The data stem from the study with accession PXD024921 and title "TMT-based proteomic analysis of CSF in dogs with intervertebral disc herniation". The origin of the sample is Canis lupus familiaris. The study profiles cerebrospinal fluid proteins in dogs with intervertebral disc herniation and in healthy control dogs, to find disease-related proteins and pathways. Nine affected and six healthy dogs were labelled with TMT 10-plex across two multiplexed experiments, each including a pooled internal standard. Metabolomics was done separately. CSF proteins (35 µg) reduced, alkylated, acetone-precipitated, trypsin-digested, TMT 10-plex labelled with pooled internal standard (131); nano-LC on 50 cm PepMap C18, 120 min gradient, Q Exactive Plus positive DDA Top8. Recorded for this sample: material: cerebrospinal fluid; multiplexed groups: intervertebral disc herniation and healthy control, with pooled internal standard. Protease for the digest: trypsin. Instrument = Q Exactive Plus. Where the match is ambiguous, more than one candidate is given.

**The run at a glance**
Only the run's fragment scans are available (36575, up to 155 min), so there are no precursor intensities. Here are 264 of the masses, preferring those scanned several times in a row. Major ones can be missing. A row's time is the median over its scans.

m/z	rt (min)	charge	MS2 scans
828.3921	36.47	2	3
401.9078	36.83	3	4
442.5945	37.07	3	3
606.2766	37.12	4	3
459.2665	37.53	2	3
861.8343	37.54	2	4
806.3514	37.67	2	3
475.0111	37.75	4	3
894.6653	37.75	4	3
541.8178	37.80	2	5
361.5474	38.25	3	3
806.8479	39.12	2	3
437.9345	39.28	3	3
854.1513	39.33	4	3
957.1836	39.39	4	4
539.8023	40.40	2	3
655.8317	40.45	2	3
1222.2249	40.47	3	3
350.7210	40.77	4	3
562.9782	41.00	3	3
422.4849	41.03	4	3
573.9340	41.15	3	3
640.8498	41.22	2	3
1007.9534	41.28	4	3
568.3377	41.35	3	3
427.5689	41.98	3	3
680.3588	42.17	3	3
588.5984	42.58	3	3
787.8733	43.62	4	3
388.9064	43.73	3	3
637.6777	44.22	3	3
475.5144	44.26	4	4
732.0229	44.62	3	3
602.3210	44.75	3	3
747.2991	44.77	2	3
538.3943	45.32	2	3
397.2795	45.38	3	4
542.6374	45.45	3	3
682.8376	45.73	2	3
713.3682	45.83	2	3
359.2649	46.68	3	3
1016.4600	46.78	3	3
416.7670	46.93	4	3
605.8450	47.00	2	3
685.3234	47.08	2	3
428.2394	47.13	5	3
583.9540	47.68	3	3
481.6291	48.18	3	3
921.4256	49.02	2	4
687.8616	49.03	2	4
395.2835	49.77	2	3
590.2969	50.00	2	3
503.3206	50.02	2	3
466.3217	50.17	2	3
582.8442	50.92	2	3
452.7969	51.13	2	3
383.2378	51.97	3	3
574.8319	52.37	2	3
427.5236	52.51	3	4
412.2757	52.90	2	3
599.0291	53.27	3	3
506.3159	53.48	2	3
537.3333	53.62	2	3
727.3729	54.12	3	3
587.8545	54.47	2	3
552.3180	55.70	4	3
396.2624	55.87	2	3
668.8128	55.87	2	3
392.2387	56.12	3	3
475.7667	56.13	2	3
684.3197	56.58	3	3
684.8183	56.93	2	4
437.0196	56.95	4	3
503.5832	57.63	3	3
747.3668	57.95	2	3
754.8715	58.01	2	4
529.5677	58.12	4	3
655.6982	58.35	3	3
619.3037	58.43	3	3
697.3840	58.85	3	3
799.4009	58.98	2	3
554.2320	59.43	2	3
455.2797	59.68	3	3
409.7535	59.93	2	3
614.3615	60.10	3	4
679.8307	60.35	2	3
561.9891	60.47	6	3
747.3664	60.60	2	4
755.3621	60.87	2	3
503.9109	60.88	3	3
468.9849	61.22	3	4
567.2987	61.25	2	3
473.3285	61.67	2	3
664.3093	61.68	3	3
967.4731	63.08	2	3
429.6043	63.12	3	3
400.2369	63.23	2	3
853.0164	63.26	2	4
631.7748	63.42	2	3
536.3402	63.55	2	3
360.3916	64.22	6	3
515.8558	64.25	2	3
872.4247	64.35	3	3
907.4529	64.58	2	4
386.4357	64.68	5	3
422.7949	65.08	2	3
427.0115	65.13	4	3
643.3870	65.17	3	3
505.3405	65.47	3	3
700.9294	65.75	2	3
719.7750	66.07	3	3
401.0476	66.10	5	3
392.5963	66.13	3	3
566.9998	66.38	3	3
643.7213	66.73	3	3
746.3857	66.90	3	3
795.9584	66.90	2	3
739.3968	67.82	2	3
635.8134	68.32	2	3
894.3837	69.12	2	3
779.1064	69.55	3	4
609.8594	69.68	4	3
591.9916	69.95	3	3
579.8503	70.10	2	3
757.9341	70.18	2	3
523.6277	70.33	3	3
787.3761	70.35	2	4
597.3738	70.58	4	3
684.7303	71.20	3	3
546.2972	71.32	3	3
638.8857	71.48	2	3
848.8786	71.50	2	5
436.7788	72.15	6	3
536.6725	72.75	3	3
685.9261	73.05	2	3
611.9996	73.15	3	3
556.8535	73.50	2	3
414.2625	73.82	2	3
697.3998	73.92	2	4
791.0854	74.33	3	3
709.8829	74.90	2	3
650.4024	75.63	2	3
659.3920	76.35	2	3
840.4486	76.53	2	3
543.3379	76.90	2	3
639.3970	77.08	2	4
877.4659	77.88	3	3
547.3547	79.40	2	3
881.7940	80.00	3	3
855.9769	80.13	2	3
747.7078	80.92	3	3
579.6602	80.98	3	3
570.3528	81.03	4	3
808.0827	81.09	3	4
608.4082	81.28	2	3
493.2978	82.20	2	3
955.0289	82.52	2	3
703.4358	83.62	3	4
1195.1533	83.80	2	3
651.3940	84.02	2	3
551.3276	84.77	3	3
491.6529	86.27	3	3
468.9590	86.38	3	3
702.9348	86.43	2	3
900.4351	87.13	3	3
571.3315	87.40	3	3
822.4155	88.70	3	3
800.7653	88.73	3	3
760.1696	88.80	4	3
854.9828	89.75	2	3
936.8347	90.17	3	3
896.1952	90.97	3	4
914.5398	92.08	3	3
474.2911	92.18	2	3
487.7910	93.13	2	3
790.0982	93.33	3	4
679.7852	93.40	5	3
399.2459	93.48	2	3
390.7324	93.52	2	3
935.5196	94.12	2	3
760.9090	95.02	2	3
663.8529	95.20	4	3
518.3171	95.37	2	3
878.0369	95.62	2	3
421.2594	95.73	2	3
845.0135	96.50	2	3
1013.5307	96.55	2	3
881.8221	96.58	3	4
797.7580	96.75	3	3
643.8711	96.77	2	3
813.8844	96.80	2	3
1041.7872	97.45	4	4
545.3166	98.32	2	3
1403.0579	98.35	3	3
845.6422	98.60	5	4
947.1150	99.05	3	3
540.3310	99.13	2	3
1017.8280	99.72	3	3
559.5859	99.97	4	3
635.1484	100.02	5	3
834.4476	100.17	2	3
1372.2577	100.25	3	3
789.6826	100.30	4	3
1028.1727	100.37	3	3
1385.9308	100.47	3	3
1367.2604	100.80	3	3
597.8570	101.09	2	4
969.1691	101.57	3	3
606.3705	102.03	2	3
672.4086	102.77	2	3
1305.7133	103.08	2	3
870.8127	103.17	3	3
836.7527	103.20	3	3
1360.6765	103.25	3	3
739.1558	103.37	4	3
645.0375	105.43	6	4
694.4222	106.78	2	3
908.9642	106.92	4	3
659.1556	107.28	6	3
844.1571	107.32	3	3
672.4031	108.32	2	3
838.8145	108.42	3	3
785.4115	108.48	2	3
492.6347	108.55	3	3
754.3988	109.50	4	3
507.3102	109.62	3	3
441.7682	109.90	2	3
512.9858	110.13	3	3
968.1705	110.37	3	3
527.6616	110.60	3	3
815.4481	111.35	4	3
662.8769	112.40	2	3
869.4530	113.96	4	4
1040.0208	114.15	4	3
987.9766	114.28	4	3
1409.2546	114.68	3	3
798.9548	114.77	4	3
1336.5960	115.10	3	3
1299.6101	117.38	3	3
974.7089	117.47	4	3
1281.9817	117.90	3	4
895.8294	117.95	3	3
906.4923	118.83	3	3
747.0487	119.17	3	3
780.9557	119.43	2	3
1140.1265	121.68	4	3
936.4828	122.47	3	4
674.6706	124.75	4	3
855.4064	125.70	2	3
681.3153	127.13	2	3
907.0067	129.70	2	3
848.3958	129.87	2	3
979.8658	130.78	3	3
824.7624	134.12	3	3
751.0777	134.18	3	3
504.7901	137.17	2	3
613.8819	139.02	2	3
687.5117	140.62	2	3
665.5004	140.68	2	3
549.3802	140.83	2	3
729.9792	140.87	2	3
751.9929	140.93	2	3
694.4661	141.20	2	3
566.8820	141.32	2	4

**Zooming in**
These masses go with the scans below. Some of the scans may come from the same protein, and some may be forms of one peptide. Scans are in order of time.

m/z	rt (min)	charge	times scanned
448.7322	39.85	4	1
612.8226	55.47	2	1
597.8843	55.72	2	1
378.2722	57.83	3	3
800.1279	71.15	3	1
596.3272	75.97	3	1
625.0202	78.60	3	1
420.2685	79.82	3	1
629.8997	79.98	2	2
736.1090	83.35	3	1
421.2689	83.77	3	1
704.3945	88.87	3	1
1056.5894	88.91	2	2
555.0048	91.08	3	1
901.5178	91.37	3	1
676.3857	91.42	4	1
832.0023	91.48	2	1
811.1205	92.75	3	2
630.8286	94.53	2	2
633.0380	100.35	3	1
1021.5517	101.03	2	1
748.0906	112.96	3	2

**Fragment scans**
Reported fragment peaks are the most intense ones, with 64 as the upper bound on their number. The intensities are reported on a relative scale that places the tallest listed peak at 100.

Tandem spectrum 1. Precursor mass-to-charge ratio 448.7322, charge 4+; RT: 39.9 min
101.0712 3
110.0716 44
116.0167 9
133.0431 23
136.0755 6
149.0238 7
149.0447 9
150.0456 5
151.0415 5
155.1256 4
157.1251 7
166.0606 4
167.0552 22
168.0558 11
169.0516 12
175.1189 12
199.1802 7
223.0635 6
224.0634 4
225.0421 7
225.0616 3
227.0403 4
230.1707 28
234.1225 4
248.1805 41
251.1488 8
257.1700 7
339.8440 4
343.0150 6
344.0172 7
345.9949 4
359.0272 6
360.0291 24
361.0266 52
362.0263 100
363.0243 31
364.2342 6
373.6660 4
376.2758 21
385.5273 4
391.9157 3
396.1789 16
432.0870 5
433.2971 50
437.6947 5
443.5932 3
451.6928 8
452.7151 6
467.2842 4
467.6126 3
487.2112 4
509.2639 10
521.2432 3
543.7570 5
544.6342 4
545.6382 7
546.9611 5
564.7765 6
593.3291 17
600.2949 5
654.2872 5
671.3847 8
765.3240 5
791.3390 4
Interpretation: [+229.1629]-ILHC[+57.0215]SC[+57.0215]QAC[+57.0215]GK[+229.1629]
Probability: 50%
From: Neuroblastoma suppressor of tumorigenicity 1 (A0A8C0QBF1), if the peptide is right
Peak annotations:
101.0712 imm. Q
110.0716 imm. H
133.0431 imm. C(cam)
230.1707 intact tag
376.2758 y1
433.2971 y2
564.7765 b7(2+)
593.3291 y3
600.2949 b8(2+)

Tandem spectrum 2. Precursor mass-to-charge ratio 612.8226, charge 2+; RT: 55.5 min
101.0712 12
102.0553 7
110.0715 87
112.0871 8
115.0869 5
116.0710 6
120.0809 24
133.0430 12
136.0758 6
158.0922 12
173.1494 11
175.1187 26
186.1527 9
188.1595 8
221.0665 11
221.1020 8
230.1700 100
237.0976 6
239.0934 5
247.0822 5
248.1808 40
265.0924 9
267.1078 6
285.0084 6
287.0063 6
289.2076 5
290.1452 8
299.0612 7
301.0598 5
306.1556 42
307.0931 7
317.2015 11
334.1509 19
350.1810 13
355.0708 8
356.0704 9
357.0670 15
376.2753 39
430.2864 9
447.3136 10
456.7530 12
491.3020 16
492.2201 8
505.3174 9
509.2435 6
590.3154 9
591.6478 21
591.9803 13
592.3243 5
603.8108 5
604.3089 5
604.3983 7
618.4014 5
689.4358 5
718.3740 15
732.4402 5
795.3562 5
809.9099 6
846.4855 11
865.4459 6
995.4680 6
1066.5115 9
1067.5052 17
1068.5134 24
Interpretation: [+229.1629]-SIC[+57.0215]QFQGR
Probability: 99%
From: Protein kinase C-binding protein NELL2 (NELL2, A0A8C0NSH8)
Peak annotations:
101.0712 imm. Q
112.0871 imm. R-17
120.0809 imm. F
133.0430 imm. C(cam)
158.0922 y1-17
175.1187 y1
230.1700 intact tag
289.2076 a1
317.2015 b1
430.2864 b2
590.3154 b3
603.8108 precursor-18(2+)
604.3089 precursor-17(2+)
718.3740 b4
795.3562 y6
865.4459 b5

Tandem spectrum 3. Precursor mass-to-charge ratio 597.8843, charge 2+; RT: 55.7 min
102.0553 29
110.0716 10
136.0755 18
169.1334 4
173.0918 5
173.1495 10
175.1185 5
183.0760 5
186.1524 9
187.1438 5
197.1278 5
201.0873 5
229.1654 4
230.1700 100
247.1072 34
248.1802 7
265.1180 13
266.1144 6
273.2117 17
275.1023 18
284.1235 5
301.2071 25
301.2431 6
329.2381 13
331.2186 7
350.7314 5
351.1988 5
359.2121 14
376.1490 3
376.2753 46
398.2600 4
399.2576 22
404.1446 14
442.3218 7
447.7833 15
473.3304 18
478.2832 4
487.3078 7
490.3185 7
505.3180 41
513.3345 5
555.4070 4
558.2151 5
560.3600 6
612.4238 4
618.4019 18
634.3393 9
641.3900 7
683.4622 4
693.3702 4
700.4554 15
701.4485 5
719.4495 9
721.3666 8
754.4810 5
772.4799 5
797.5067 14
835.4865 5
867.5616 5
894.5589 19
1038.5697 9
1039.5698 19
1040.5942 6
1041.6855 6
Interpretation: [+229.1629]-APPPINK[+229.1629]
Probability: 95%
From: Neuroblastoma suppressor of tumorigenicity 1 (A0A8C0QBF1)
Peak annotations:
230.1700 intact tag
273.2117 a1
301.2071 b1
350.7314 y4(2+)
376.2753 y1
398.2600 b2
399.2576 y5(2+)
447.7833 y6(2+)
490.3185 y2
700.4554 y4
797.5067 y5
894.5589 y6

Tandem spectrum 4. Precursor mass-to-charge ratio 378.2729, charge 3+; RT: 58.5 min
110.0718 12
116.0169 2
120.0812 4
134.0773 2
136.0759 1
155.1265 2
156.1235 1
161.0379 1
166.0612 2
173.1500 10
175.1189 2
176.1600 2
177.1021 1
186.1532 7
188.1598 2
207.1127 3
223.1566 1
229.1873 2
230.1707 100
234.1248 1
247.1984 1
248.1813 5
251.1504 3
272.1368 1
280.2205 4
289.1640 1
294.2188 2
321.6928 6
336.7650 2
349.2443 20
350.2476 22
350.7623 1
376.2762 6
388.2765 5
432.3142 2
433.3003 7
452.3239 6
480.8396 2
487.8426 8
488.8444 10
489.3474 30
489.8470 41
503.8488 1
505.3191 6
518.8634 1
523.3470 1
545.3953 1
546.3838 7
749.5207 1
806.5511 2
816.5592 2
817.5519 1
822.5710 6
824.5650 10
Interpretation: unknown

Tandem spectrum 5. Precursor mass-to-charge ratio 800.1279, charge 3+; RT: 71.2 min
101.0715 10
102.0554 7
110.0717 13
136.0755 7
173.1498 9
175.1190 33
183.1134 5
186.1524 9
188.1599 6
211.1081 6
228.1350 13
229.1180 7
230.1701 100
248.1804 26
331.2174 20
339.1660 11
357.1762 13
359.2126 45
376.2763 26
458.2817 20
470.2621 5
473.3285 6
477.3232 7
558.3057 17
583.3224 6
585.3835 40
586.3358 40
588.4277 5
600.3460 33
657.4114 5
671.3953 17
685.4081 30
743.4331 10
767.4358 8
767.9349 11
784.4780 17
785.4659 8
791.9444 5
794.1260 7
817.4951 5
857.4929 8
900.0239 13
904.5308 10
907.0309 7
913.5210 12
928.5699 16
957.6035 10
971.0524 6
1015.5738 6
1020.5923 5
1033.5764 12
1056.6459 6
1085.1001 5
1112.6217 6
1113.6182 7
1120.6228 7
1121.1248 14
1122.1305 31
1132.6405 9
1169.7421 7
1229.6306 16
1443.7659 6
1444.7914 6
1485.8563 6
Interpretation: [+229.1629]-EVQVVESGGDLVK[+229.1629]PAGSLR
Probability: 75%
Peak annotations:
101.0715 imm. Q
102.0554 imm. E
175.1190 y1
211.1081 internal VE-18
228.1350 internal VQ
229.1180 internal VE
230.1701 intact tag
331.2174 a1
359.2126 b1
458.2817 b2
583.3224 y6-17
585.3835 y9(2+)
586.3358 b3
600.3460 y6
657.4114 a4
685.4081 b4
743.4331 y13(2+)
784.4780 b5
794.1260 precursor-18(3+)
857.4929 y15(2+)
900.0239 b13(2+)
907.0309 y16(2+)
913.5210 b6
957.6035 y7
971.0524 y17(2+)
1020.5923 y18(2+)
1112.6217 b18(2+)
1229.6306 b10
1485.8563 y13

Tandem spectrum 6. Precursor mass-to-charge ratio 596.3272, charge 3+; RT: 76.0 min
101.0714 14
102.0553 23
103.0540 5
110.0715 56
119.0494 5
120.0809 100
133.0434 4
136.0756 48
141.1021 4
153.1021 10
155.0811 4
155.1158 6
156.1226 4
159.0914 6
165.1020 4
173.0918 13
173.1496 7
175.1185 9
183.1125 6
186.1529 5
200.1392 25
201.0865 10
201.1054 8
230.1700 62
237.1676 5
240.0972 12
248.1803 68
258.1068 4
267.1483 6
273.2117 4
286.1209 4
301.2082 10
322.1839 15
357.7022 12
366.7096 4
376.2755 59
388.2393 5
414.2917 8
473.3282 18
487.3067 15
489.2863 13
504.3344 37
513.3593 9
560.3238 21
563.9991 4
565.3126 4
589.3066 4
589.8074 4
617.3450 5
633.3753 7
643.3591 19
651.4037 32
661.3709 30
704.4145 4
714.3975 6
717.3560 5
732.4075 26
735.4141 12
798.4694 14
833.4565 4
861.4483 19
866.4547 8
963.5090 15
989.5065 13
Interpretation: [+229.1629]-ASTATAEQFFQK[+229.1629]
Probability: 99%
From: Protein kinase C-binding protein NELL2 (NELL2, A0A8C0NSH8)
Peak annotations:
101.0714 imm. Q
102.0553 imm. E
120.0809 imm. F
155.0811 internal TA-18
173.0918 internal TA
201.0865 internal AE
230.1700 intact tag
240.0972 internal EQ-18
258.1068 internal EQ
273.2117 a1
301.2082 b1
376.2755 y1
388.2393 b2
487.3067 y2-17
489.2863 b3
504.3344 y2
560.3238 b4
633.3753 a5
643.3591 b5-18
651.4037 y3
661.3709 b5
704.4145 a6
714.3975 b6-18
732.4075 b6
798.4694 y4
833.4565 a7
861.4483 b7
989.5065 b8

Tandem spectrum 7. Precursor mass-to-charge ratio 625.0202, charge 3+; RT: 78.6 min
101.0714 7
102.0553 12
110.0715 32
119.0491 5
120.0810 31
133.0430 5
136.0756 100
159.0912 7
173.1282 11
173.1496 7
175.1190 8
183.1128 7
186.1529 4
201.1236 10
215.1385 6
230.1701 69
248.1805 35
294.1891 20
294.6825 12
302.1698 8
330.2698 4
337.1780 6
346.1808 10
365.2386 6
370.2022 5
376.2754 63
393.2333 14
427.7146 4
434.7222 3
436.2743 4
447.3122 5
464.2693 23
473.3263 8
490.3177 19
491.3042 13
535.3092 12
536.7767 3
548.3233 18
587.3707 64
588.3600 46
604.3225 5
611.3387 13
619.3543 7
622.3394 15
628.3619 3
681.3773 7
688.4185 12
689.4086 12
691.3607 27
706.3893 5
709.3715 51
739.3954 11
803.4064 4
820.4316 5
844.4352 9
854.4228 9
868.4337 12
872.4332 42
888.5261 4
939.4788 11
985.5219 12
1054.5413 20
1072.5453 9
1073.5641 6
Interpretation: [+229.1629]-YAASSYLSLTPNK[+229.1629]
Probability: 99%
From: Ig-like domain-containing protein (A0A8C0RQD0)
Peak annotations:
136.0756 imm. Y
173.1282 internal LS-28
183.1128 internal LS-18
201.1236 internal LS
215.1385 internal LT
230.1701 intact tag
294.1891 y3(2+)
302.1698 internal SLT
365.2386 a1
376.2754 y1
393.2333 b1
436.2743 a2
464.2693 b2
490.3177 y2
535.3092 b3
587.3707 y3
604.3225 b4-18
622.3394 b4
681.3773 a5
688.4185 y4
691.3607 b5-18
709.3715 b5
844.4352 a6
854.4228 b6-18
872.4332 b6
888.5261 y6
985.5219 b7
1054.5413 b8-18
1072.5453 b8

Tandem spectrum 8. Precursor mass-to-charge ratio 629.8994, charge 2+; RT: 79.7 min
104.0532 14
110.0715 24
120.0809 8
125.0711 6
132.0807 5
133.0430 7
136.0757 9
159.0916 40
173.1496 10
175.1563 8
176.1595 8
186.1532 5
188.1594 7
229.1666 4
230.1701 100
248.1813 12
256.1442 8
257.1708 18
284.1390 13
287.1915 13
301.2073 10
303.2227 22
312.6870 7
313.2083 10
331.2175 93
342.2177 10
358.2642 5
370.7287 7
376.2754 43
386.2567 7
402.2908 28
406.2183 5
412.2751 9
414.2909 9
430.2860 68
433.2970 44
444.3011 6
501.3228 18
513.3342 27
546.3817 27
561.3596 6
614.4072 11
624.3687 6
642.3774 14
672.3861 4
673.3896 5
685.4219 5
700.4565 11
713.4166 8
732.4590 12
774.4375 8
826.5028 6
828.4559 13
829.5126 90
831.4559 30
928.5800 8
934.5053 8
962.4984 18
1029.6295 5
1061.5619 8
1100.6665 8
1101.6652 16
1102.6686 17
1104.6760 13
Interpretation: [+229.1629]-TVPWLGK[+229.1629]
Probability: 99%
From: Cystatin domain-containing protein (A0A8C0P7S5)
Peak annotations:
159.0916 imm. W
230.1701 intact tag
256.1442 internal PW-28
284.1390 internal PW
303.2227 a1
331.2175 b1
358.2642 y1-18
376.2754 y1
402.2908 a2
412.2751 b2-18
430.2860 b2
433.2970 y2
546.3817 y3
685.4219 a4
713.4166 b4
732.4590 y4
826.5028 b5
829.5126 y5
928.5800 y6

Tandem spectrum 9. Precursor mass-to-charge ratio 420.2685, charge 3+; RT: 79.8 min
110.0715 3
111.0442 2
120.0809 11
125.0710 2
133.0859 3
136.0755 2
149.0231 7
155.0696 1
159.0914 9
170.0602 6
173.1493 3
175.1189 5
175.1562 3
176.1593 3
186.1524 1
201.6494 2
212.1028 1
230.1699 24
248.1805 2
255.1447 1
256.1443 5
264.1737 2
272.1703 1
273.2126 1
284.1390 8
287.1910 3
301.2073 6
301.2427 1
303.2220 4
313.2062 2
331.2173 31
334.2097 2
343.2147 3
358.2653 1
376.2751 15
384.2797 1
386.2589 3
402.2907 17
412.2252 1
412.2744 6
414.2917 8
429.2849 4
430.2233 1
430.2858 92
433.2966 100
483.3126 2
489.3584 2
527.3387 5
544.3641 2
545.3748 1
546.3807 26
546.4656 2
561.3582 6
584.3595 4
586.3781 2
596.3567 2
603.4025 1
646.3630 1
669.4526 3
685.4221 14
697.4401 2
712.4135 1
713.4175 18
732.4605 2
Same neutral mass as scan 8, at another charge and at about the same time. Recurring here: scan 8's b1, b2, b4, y1, y2, y3 and y4.
Interpretation: [+229.1629]-TVPWLGK[+229.1629]
Probability: 99%
From: Cystatin domain-containing protein (A0A8C0P7S5)
Peak annotations:
159.0914 imm. W
230.1699 intact tag
256.1443 internal PW-28
284.1390 internal PW
303.2220 a1
331.2173 b1
358.2653 y1-18
376.2751 y1
402.2907 a2
412.2744 b2-18
430.2858 b2
433.2966 y2
527.3387 b3
546.3807 y3
685.4221 a4
713.4175 b4
732.4605 y4

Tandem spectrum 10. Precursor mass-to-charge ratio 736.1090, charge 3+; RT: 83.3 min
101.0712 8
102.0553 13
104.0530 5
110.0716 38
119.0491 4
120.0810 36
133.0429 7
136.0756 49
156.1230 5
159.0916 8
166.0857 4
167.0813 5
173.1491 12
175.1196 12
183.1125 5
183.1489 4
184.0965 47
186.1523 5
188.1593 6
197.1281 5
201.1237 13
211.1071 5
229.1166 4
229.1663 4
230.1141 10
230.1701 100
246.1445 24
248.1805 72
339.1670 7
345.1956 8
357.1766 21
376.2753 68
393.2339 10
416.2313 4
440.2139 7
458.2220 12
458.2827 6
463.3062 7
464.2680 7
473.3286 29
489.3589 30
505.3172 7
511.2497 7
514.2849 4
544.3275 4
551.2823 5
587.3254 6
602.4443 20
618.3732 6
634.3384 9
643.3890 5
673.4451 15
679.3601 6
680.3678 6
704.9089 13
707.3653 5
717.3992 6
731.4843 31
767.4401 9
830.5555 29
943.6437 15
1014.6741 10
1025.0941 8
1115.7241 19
Interpretation: [+229.1629]-YAWGLNELK[+229.1629]PISK[+229.1629]
Probability: 98%
From: alpha-1,2-Mannosidase (MAN1A1, A0A8C0N380)
Peak annotations:
102.0553 imm. E
136.0756 imm. Y
159.0916 imm. W
230.1701 intact tag
376.2753 y1
393.2339 b1
463.3062 y2
464.2680 b2
673.4451 y4
707.3653 b4
767.4401 b9(2+)

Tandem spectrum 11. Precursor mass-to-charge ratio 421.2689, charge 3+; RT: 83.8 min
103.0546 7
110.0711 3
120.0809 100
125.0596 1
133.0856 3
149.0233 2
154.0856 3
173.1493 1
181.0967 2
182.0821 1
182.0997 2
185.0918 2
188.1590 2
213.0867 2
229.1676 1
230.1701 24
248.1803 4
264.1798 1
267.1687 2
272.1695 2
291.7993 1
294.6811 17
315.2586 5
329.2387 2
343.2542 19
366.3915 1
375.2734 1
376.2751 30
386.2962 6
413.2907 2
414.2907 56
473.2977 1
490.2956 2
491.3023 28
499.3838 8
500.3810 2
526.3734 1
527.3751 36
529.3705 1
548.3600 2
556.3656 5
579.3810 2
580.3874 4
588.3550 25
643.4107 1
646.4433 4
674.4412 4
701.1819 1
Interpretation: [+229.1629]-LALFPDK[+229.1629]
Probability: 98%
From: Neuroblastoma suppressor of tumorigenicity 1 (A0A8C0QBF1)
Peak annotations:
120.0809 imm. F
185.0918 internal PD-28
213.0867 internal PD
230.1701 intact tag
294.6811 y3(2+)
315.2586 a1
343.2542 b1
376.2751 y1
386.2962 a2
414.2907 b2
491.3023 y2
499.3838 a3
527.3751 b3
588.3550 y3
674.4412 b4

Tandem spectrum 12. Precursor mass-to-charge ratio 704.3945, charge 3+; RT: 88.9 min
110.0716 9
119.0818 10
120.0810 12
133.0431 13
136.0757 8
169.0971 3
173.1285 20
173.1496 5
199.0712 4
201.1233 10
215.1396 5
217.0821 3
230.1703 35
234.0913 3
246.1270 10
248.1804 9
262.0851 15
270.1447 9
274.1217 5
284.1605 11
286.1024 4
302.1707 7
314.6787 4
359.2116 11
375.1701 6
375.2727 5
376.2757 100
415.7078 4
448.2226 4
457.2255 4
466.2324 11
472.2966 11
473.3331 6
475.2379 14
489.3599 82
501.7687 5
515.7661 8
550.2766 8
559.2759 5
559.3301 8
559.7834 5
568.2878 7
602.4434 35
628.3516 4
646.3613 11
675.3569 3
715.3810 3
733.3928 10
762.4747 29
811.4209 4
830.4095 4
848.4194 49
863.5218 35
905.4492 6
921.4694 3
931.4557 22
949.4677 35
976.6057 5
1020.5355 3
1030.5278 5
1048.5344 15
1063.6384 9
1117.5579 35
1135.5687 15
Interpretation: [+229.1629]-ELSSSDTVSITC[+57.0215]LIK[+229.1629]
Probability: 99%
From: Ig-like domain-containing protein (A0A8P0SMI7)
Peak annotations:
133.0431 imm. C(cam)
173.1285 internal LS-28
199.0712 internal DT-18
201.1233 internal LS
215.1396 internal IT
217.0821 internal DT
230.1703 intact tag
234.0913 internal TC[+57.0215]-28
246.1270 internal C[+57.0215]L-28
262.0851 internal TC[+57.0215]
274.1217 internal C[+57.0215]L
284.1605 internal SIT-18
302.1707 internal SIT
359.2116 b1
375.1701 internal ITC[+57.0215]
376.2757 y1
472.2966 b2
489.3599 y2
559.3301 b3
602.4434 y3
628.3516 b4-18
646.3613 b4
715.3810 b5-18
733.3928 b5
762.4747 y4
830.4095 b6-18
848.4194 b6
863.5218 y5
921.4694 a7
931.4557 b7-18
949.4677 b7
976.6057 y6
1020.5355 a8
1030.5278 b8-18
1048.5344 b8
1063.6384 y7
1117.5579 b9-18
1135.5687 b9

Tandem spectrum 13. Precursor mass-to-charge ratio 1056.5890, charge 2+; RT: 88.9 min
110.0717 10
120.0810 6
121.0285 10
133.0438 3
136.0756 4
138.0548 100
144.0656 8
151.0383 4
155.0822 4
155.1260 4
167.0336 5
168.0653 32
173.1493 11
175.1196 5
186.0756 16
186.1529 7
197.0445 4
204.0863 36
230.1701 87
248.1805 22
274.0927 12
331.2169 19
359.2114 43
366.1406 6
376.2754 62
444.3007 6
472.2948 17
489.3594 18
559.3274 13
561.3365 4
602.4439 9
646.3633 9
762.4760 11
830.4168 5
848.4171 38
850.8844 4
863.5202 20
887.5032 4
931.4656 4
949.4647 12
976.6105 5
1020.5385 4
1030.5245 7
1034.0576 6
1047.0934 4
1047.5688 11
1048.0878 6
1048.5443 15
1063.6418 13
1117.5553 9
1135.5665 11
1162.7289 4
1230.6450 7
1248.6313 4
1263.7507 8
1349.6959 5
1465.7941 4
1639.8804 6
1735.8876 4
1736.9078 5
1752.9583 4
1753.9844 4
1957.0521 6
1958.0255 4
Interpretation: [+229.1629]-ELSSSDTVSITC[+57.0215]LIK[+229.1629] picked at isotope +1
Probability: 99%
From: Ig-like domain-containing protein (A0A8P0SMI7)
Peak annotations:
133.0438 imm. C(cam)
230.1701 intact tag
331.2169 a1
359.2114 b1
376.2754 y1
444.3007 a2
472.2948 b2
489.3594 y2
559.3274 b3
602.4439 y3
646.3633 b4
762.4760 y4
830.4168 b6-18
848.4171 b6
863.5202 y5
931.4656 b7-18
949.4647 b7
976.6105 y6
1020.5385 a8
1030.5245 b8-18
1047.0934 precursor-18(2+)
1047.5688 precursor-17(2+)
1048.5443 b8
1063.6418 y7
1117.5553 b9-18
1135.5665 b9
1230.6450 b10-18
1263.7507 y9
1349.6959 b11
1465.7941 y11
1639.8804 y13
1735.8876 b14
1752.9583 y14

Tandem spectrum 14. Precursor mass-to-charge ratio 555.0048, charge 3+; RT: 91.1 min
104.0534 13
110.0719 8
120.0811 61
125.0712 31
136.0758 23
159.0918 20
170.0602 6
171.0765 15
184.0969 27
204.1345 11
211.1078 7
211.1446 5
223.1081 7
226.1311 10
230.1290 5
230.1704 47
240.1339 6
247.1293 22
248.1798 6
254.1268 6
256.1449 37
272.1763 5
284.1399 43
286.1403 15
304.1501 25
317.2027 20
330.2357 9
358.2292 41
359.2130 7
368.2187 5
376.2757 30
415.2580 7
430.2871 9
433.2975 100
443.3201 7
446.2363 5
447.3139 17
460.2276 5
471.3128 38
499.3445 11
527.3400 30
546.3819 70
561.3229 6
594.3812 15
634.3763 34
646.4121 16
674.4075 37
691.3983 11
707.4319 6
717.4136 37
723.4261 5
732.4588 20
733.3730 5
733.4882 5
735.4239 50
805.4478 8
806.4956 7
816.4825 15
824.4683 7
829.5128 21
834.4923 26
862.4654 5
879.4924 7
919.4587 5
Compared with scan 8, this peptide measures about 404.21 Da heavier. Recurring here: that scan's y1, y2, y3, y4 and y5. Moved by the same mass: that scan's b1 to 735.4239 (b4 here), b2 to 834.4923 (b5 here).
Interpretation: [+229.1629]-QIYTVPWLGK[+229.1629]
Probability: 99%
From: Cystatin domain-containing protein (A0A8C0P7S5)
Peak annotations:
136.0758 imm. Y
159.0918 imm. W
230.1704 intact tag
256.1449 internal PW-28
284.1399 internal PW
330.2357 a1
358.2292 b1
376.2757 y1
415.2580 y5(2+)
433.2975 y2
443.3201 a2
471.3128 b2
546.3819 y3
634.3763 b3
707.4319 a4
717.4136 b4-18
732.4588 y4
735.4239 b4
806.4956 a5
816.4825 b5-18
829.5128 y5
834.4923 b5

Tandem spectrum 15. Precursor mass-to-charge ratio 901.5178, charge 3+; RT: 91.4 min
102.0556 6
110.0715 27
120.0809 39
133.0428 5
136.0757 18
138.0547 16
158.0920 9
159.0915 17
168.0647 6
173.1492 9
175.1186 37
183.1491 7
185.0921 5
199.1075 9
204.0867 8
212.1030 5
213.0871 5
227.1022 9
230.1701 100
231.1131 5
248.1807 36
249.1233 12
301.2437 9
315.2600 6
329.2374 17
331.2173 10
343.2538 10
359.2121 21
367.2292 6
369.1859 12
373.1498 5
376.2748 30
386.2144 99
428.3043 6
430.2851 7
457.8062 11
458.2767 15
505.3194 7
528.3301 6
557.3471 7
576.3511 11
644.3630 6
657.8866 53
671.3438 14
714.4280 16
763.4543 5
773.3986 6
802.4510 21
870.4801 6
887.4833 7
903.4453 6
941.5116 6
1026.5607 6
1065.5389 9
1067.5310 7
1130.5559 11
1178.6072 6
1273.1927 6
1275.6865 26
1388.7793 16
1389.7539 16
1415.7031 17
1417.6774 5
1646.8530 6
Interpretation: [+229.1629]-VVEK[+229.1629]PSTDLPLGTTFWLGQR
Probability: 90%
From: Protein kinase C-binding protein NELL2 (NELL2, A0A8C0NSH8)
Peak annotations:
102.0556 imm. E
120.0809 imm. F
158.0920 y1-17
159.0915 imm. W
175.1186 y1
230.1701 intact tag
301.2437 a1
329.2374 b1
428.3043 b2
457.8062 b4(2+)
557.3471 b3
657.8866 b8(2+)
714.4280 b9(2+)
1065.5389 y9
1275.6865 y11
1388.7793 y12

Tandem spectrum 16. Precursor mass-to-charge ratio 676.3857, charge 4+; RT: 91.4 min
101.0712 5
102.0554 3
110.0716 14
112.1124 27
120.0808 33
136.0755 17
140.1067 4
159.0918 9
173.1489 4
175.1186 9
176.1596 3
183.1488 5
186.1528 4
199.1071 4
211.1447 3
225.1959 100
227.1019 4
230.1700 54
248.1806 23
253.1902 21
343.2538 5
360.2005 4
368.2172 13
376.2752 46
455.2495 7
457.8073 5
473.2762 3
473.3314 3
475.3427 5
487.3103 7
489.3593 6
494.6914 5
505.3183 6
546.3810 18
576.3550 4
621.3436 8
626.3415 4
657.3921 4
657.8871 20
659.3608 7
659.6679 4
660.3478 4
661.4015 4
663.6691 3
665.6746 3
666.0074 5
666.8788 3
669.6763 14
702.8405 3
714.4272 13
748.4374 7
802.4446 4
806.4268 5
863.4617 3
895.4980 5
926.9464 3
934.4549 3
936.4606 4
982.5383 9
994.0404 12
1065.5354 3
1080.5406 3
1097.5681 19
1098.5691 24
Same neutral mass as scan 15, in a different charge state and at about the same time. Shared peaks include that scan's b4(2+), b8(2+), b9(2+), y1 and y9.
Interpretation: [+229.1629]-VVEK[+229.1629]PSTDLPLGTTFWLGQR
Probability: 90%
From: Protein kinase C-binding protein NELL2 (NELL2, A0A8C0NSH8)
Peak annotations:
101.0712 imm. Q
102.0554 imm. E
120.0808 imm. F
159.0918 imm. W
175.1186 y1
230.1700 intact tag
360.2005 y3
457.8073 b4(2+)
473.2762 y4
657.8871 b8(2+)
659.3608 y5
714.4272 b9(2+)
806.4268 y6
1065.5354 y9

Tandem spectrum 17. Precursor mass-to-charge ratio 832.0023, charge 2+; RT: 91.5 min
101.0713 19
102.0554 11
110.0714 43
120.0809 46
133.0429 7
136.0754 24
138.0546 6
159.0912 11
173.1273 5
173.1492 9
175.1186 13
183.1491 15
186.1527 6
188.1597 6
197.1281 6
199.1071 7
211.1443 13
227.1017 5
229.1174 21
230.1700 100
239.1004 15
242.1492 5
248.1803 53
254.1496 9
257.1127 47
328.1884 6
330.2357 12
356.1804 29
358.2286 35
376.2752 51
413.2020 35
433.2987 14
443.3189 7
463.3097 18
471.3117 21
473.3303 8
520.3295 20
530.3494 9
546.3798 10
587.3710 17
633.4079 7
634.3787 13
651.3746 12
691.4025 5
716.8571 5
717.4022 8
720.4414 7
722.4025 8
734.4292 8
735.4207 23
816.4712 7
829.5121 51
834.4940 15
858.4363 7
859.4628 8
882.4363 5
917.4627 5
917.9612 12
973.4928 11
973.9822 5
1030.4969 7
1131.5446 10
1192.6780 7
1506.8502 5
The same neutral mass as scan 14, at another charge and at about the same time. Recurring here: that scan's b2, b3, b4, b5, y1, y2, y3 and y5.
Interpretation: [+229.1629]-QIYTVPWLGK[+229.1629]
Probability: 99%
From: Cystatin domain-containing protein (A0A8C0P7S5)
Peak annotations:
101.0713 imm. Q
136.0754 imm. Y
159.0912 imm. W
230.1700 intact tag
330.2357 a1
358.2286 b1
376.2752 y1
433.2987 y2
443.3189 a2
471.3117 b2
546.3798 y3
634.3787 b3
717.4022 b4-18
735.4207 b4
816.4712 b5-18
829.5121 y5
834.4940 b5
1192.6780 y8

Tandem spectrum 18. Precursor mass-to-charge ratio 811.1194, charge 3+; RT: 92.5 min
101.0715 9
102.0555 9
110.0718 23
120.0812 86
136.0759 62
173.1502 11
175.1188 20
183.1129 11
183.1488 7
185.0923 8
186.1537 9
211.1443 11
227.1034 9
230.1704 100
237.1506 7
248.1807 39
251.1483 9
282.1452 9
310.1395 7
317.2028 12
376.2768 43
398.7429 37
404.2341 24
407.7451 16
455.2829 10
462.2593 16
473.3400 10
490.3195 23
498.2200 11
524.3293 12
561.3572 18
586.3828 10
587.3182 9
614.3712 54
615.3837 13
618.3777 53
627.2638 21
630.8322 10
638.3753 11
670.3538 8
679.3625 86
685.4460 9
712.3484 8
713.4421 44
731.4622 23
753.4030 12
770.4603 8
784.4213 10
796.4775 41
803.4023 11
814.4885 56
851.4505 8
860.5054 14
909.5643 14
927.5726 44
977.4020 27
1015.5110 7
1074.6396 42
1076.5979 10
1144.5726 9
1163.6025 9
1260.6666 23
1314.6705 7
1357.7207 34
Interpretation: [+229.1629]-SSPLVTLFPPSSEELGANK[+229.1629]
Probability: 99%
From: Ig-like domain-containing protein (A0A8C0RQD0)
Peak annotations:
102.0555 imm. E
120.0812 imm. F
183.1488 internal PL-28
185.0923 internal SP
211.1443 internal PL
230.1704 intact tag
237.1506 y2-17(2+)
282.1452 internal PPS
317.2028 b1
376.2768 y1
404.2341 b2
490.3195 y2
498.2200 internal PPSSE
561.3572 y3
614.3712 b4
618.3777 y4
627.2638 internal PPSSEE
630.8322 y10(2+)
670.3538 y11-18(2+)
679.3625 y11(2+)
685.4460 a5
713.4421 b5
731.4622 y5
796.4775 b6-18
814.4885 b6
851.4505 y14-17(2+)
860.5054 y6
909.5643 b7-18
927.5726 b7
1074.6396 b8
1163.6025 y9
1260.6666 y10
1357.7207 y11

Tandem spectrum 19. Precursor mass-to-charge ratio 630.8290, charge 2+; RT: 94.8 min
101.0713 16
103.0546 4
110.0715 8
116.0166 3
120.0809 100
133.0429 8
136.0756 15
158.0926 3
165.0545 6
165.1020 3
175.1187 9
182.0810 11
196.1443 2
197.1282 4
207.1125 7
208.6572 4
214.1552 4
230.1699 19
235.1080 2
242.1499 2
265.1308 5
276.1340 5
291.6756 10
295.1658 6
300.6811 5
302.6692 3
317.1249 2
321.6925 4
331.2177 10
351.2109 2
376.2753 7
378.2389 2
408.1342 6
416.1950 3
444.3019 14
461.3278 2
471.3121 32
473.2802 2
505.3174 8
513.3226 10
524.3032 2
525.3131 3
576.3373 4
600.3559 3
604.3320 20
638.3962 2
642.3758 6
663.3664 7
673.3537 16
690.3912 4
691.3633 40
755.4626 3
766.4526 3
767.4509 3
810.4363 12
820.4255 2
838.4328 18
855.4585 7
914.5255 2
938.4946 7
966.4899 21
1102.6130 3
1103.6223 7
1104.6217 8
Interpretation: [+229.1629]-TLC[+57.0215]SFQIY
Probability: 99%
From: Cystatin domain-containing protein (A0A8C0P7S5)
Peak annotations:
101.0713 imm. Q
120.0809 imm. F
133.0429 imm. C(cam)
136.0756 imm. Y
182.0810 y1
207.1125 internal SF-28
214.1552 internal QI-28
230.1699 intact tag
235.1080 internal SF
242.1499 internal QI
276.1340 internal FQ
295.1658 y2
331.2177 b1
444.3019 b2
576.3373 a3
604.3320 b3
663.3664 a4
673.3537 b4-18
691.3633 b4
810.4363 a5
820.4255 b5-18
838.4328 b5
938.4946 a6
966.4899 b6

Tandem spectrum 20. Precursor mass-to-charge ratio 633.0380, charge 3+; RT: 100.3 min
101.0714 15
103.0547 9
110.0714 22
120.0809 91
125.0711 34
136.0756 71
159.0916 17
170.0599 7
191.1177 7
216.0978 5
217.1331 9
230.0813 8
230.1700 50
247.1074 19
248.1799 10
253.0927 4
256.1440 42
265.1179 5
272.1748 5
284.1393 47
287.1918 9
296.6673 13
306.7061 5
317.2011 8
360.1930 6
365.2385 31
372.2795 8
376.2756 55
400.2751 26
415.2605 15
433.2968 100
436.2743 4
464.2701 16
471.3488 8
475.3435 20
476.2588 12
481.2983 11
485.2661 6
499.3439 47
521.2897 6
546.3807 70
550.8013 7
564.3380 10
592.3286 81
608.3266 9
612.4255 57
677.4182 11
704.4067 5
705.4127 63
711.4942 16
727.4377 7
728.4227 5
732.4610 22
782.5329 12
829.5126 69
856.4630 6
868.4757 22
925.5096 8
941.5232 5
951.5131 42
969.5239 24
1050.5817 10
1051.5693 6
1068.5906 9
Compared with scan 14, the neutral mass is about 234.10 Da heavier. Shared peaks include that scan's y1, y2, y3, y4, y5 and y5(2+). Shifted by that mass: scan 14's b1 to 592.3286 (b3 here), b2 to 705.4127 (b4 here), b3 to 868.4757 (b5 here), b4 to 969.5239 (b6 here), b5 to 1068.5906 (b7 here).
Interpretation: [+229.1629]-SFQIYTVPWLGK[+229.1629]
Probability: 99%
From: Cystatin domain-containing protein (A0A8C0P7S5)
Peak annotations:
101.0714 imm. Q
120.0809 imm. F
136.0756 imm. Y
159.0916 imm. W
230.1700 intact tag
247.1074 internal YT-18
256.1440 internal PW-28
265.1179 internal YT
284.1393 internal PW
317.2011 b1
376.2756 y1
415.2605 y5(2+)
433.2968 y2
436.2743 a2
464.2701 b2
546.3807 y3
564.3380 a3
592.3286 b3
677.4182 a4
705.4127 b4
732.4610 y4
829.5126 y5
868.4757 b5
941.5232 a6
951.5131 b6-18
969.5239 b6
1050.5817 b7-18
1051.5693 b7-17
1068.5906 b7

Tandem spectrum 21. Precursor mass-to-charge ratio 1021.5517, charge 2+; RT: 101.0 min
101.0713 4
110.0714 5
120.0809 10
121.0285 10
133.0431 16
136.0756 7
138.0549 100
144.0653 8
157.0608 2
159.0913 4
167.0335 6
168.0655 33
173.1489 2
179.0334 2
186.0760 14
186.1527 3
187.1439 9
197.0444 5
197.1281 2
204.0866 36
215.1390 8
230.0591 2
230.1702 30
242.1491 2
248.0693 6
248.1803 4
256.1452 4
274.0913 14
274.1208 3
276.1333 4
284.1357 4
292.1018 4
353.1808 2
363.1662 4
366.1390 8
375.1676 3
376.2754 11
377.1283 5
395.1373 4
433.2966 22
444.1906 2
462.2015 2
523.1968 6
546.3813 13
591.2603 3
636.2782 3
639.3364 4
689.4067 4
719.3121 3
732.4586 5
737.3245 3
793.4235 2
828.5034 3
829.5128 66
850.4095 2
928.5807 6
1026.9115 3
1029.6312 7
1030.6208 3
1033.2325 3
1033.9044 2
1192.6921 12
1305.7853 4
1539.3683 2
Against scan 20, the neutral mass is about 145.00 Da heavier. Recurring here: scan 20's y1, y2, y3, y4 and y5. Shifted by that mass: that scan's b1 to 462.2015 (b4 here), b3 to 737.3245 (b6 here), b4 to 850.4095 (b7 here).
Interpretation: TLC[+57.0215]SFQIYTVPWLGK[+229.1629]
Probability: 99%
From: Cystatin domain-containing protein (A0A8C0P7S5)
Peak annotations:
101.0713 imm. Q
120.0809 imm. F
133.0431 imm. C(cam)
136.0756 imm. Y
159.0913 imm. W
187.1439 a2
197.1281 b2-18
215.1390 b2
230.1702 intact tag
363.1662 internal SFQ
375.1676 b3
376.2754 y1
377.1283 internal C[+57.0215]SF-18
395.1373 internal C[+57.0215]SF
433.2966 y2
444.1906 b4-18
462.2015 b4
523.1968 internal C[+57.0215]SFQ
546.3813 y3
591.2603 b5-18
719.3121 b6-18
732.4586 y4
737.3245 b6
829.5128 y5
850.4095 b7
928.5807 y6
1029.6312 y7
1192.6921 y8
1305.7853 y9

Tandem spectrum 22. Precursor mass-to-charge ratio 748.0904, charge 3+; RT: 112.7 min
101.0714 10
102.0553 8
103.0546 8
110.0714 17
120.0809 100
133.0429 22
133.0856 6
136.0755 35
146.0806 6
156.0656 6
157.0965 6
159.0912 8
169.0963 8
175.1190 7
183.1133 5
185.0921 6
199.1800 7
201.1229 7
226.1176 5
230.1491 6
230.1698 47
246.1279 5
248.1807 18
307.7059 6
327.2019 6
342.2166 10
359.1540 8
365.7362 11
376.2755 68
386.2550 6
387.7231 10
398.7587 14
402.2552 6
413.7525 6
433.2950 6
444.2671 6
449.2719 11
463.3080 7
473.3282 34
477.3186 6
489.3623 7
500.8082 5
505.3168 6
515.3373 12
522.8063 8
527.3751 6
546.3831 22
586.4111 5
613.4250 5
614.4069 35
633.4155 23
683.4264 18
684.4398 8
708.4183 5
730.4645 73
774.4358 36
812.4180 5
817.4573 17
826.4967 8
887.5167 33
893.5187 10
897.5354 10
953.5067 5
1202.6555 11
Interpretation: [+229.1629]-ATLVC[+57.0215]LISDFYPSGLK[+229.1629]
Probability: 99%
From: Ig-like domain-containing protein (A0A8C0RQD0)
Peak annotations:
120.0809 imm. F
133.0429 imm. C(cam)
136.0755 imm. Y
157.0965 internal PS-28
183.1133 internal IS-18
185.0921 internal PS
201.1229 internal IS
230.1698 intact tag
365.7362 y5(2+)
376.2755 y1
402.2552 b2
489.3623 y2
515.3373 b3
546.3831 y3
586.4111 a4
614.4069 b4
633.4155 y4
730.4645 y5
774.4358 b5
887.5167 b6
893.5187 y6
1202.6555 b9

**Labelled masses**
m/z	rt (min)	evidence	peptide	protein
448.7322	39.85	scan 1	[+229.1629]-ILHC[+57.0215]SC[+57.0215]QAC[+57.0215]GK[+229.1629] (only a guess)	Neuroblastoma suppressor of tumorigenicity 1 (A0A8C0QBF1), if the peptide is right
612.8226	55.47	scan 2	[+229.1629]-SIC[+57.0215]QFQGR	NELL2
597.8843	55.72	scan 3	[+229.1629]-APPPINK[+229.1629]	Neuroblastoma suppressor of tumorigenicity 1 (A0A8C0QBF1)
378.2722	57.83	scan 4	not assigned	-
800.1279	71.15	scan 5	[+229.1629]-EVQVVESGGDLVK[+229.1629]PAGSLR (uncertain)	-
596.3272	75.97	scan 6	[+229.1629]-ASTATAEQFFQK[+229.1629]	NELL2
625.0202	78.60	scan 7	[+229.1629]-YAASSYLSLTPNK[+229.1629]	Ig-like domain-containing protein (A0A8C0RQD0)
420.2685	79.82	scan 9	[+229.1629]-TVPWLGK[+229.1629]	Cystatin domain-containing protein (A0A8C0P7S5)
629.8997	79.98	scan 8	[+229.1629]-TVPWLGK[+229.1629]	Cystatin domain-containing protein (A0A8C0P7S5)
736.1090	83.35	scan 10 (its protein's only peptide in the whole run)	[+229.1629]-YAWGLNELK[+229.1629]PISK[+229.1629]	MAN1A1 (rests on one peptide)
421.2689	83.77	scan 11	[+229.1629]-LALFPDK[+229.1629]	Neuroblastoma suppressor of tumorigenicity 1 (A0A8C0QBF1)
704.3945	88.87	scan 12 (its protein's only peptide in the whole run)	[+229.1629]-ELSSSDTVSITC[+57.0215]LIK[+229.1629]	Ig-like domain-containing protein (A0A8P0SMI7) (rests on one peptide)
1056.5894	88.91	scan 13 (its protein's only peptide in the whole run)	[+229.1629]-ELSSSDTVSITC[+57.0215]LIK[+229.1629] picked at isotope +1	Ig-like domain-containing protein (A0A8P0SMI7) (rests on one peptide)
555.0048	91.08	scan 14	[+229.1629]-QIYTVPWLGK[+229.1629]	Cystatin domain-containing protein (A0A8C0P7S5)
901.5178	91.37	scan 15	[+229.1629]-VVEK[+229.1629]PSTDLPLGTTFWLGQR	NELL2
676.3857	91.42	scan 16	[+229.1629]-VVEK[+229.1629]PSTDLPLGTTFWLGQR	NELL2
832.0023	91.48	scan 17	[+229.1629]-QIYTVPWLGK[+229.1629]	Cystatin domain-containing protein (A0A8C0P7S5)
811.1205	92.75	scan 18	[+229.1629]-SSPLVTLFPPSSEELGANK[+229.1629]	Ig-like domain-containing protein (A0A8C0RQD0)
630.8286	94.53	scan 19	[+229.1629]-TLC[+57.0215]SFQIY	Cystatin domain-containing protein (A0A8C0P7S5)
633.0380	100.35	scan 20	[+229.1629]-SFQIYTVPWLGK[+229.1629]	Cystatin domain-containing protein (A0A8C0P7S5)
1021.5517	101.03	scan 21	TLC[+57.0215]SFQIYTVPWLGK[+229.1629]	Cystatin domain-containing protein (A0A8C0P7S5)
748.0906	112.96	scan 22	[+229.1629]-ATLVC[+57.0215]LISDFYPSGLK[+229.1629]	Ig-like domain-containing protein (A0A8C0RQD0)

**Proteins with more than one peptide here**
- Scans 2, 6, 15 and 16: 3 peptides of Protein kinase C-binding protein NELL2 (NELL2, A0A8C0NSH8). These scans cover residues 117-128, 223-242 and 380-387 of its 864 residues.
- Scans 3 and 11: 2 peptides of Neuroblastoma suppressor of tumorigenicity 1 (A0A8C0QBF1). These scans cover residues 17-30 of its 246 residues. Scan 1 may belong here too.
- Scans 7, 18 and 22: 3 peptides of Ig-like domain-containing protein (A0A8C0RQD0). These scans cover residues 140-174 and 201-213 of its 241 residues.
- Scans 8, 9, 14, 17, 19, 20 and 21: 5 peptides of Cystatin domain-containing protein (A0A8C0P7S5). These scans cover residues 279-293 of its 304 residues.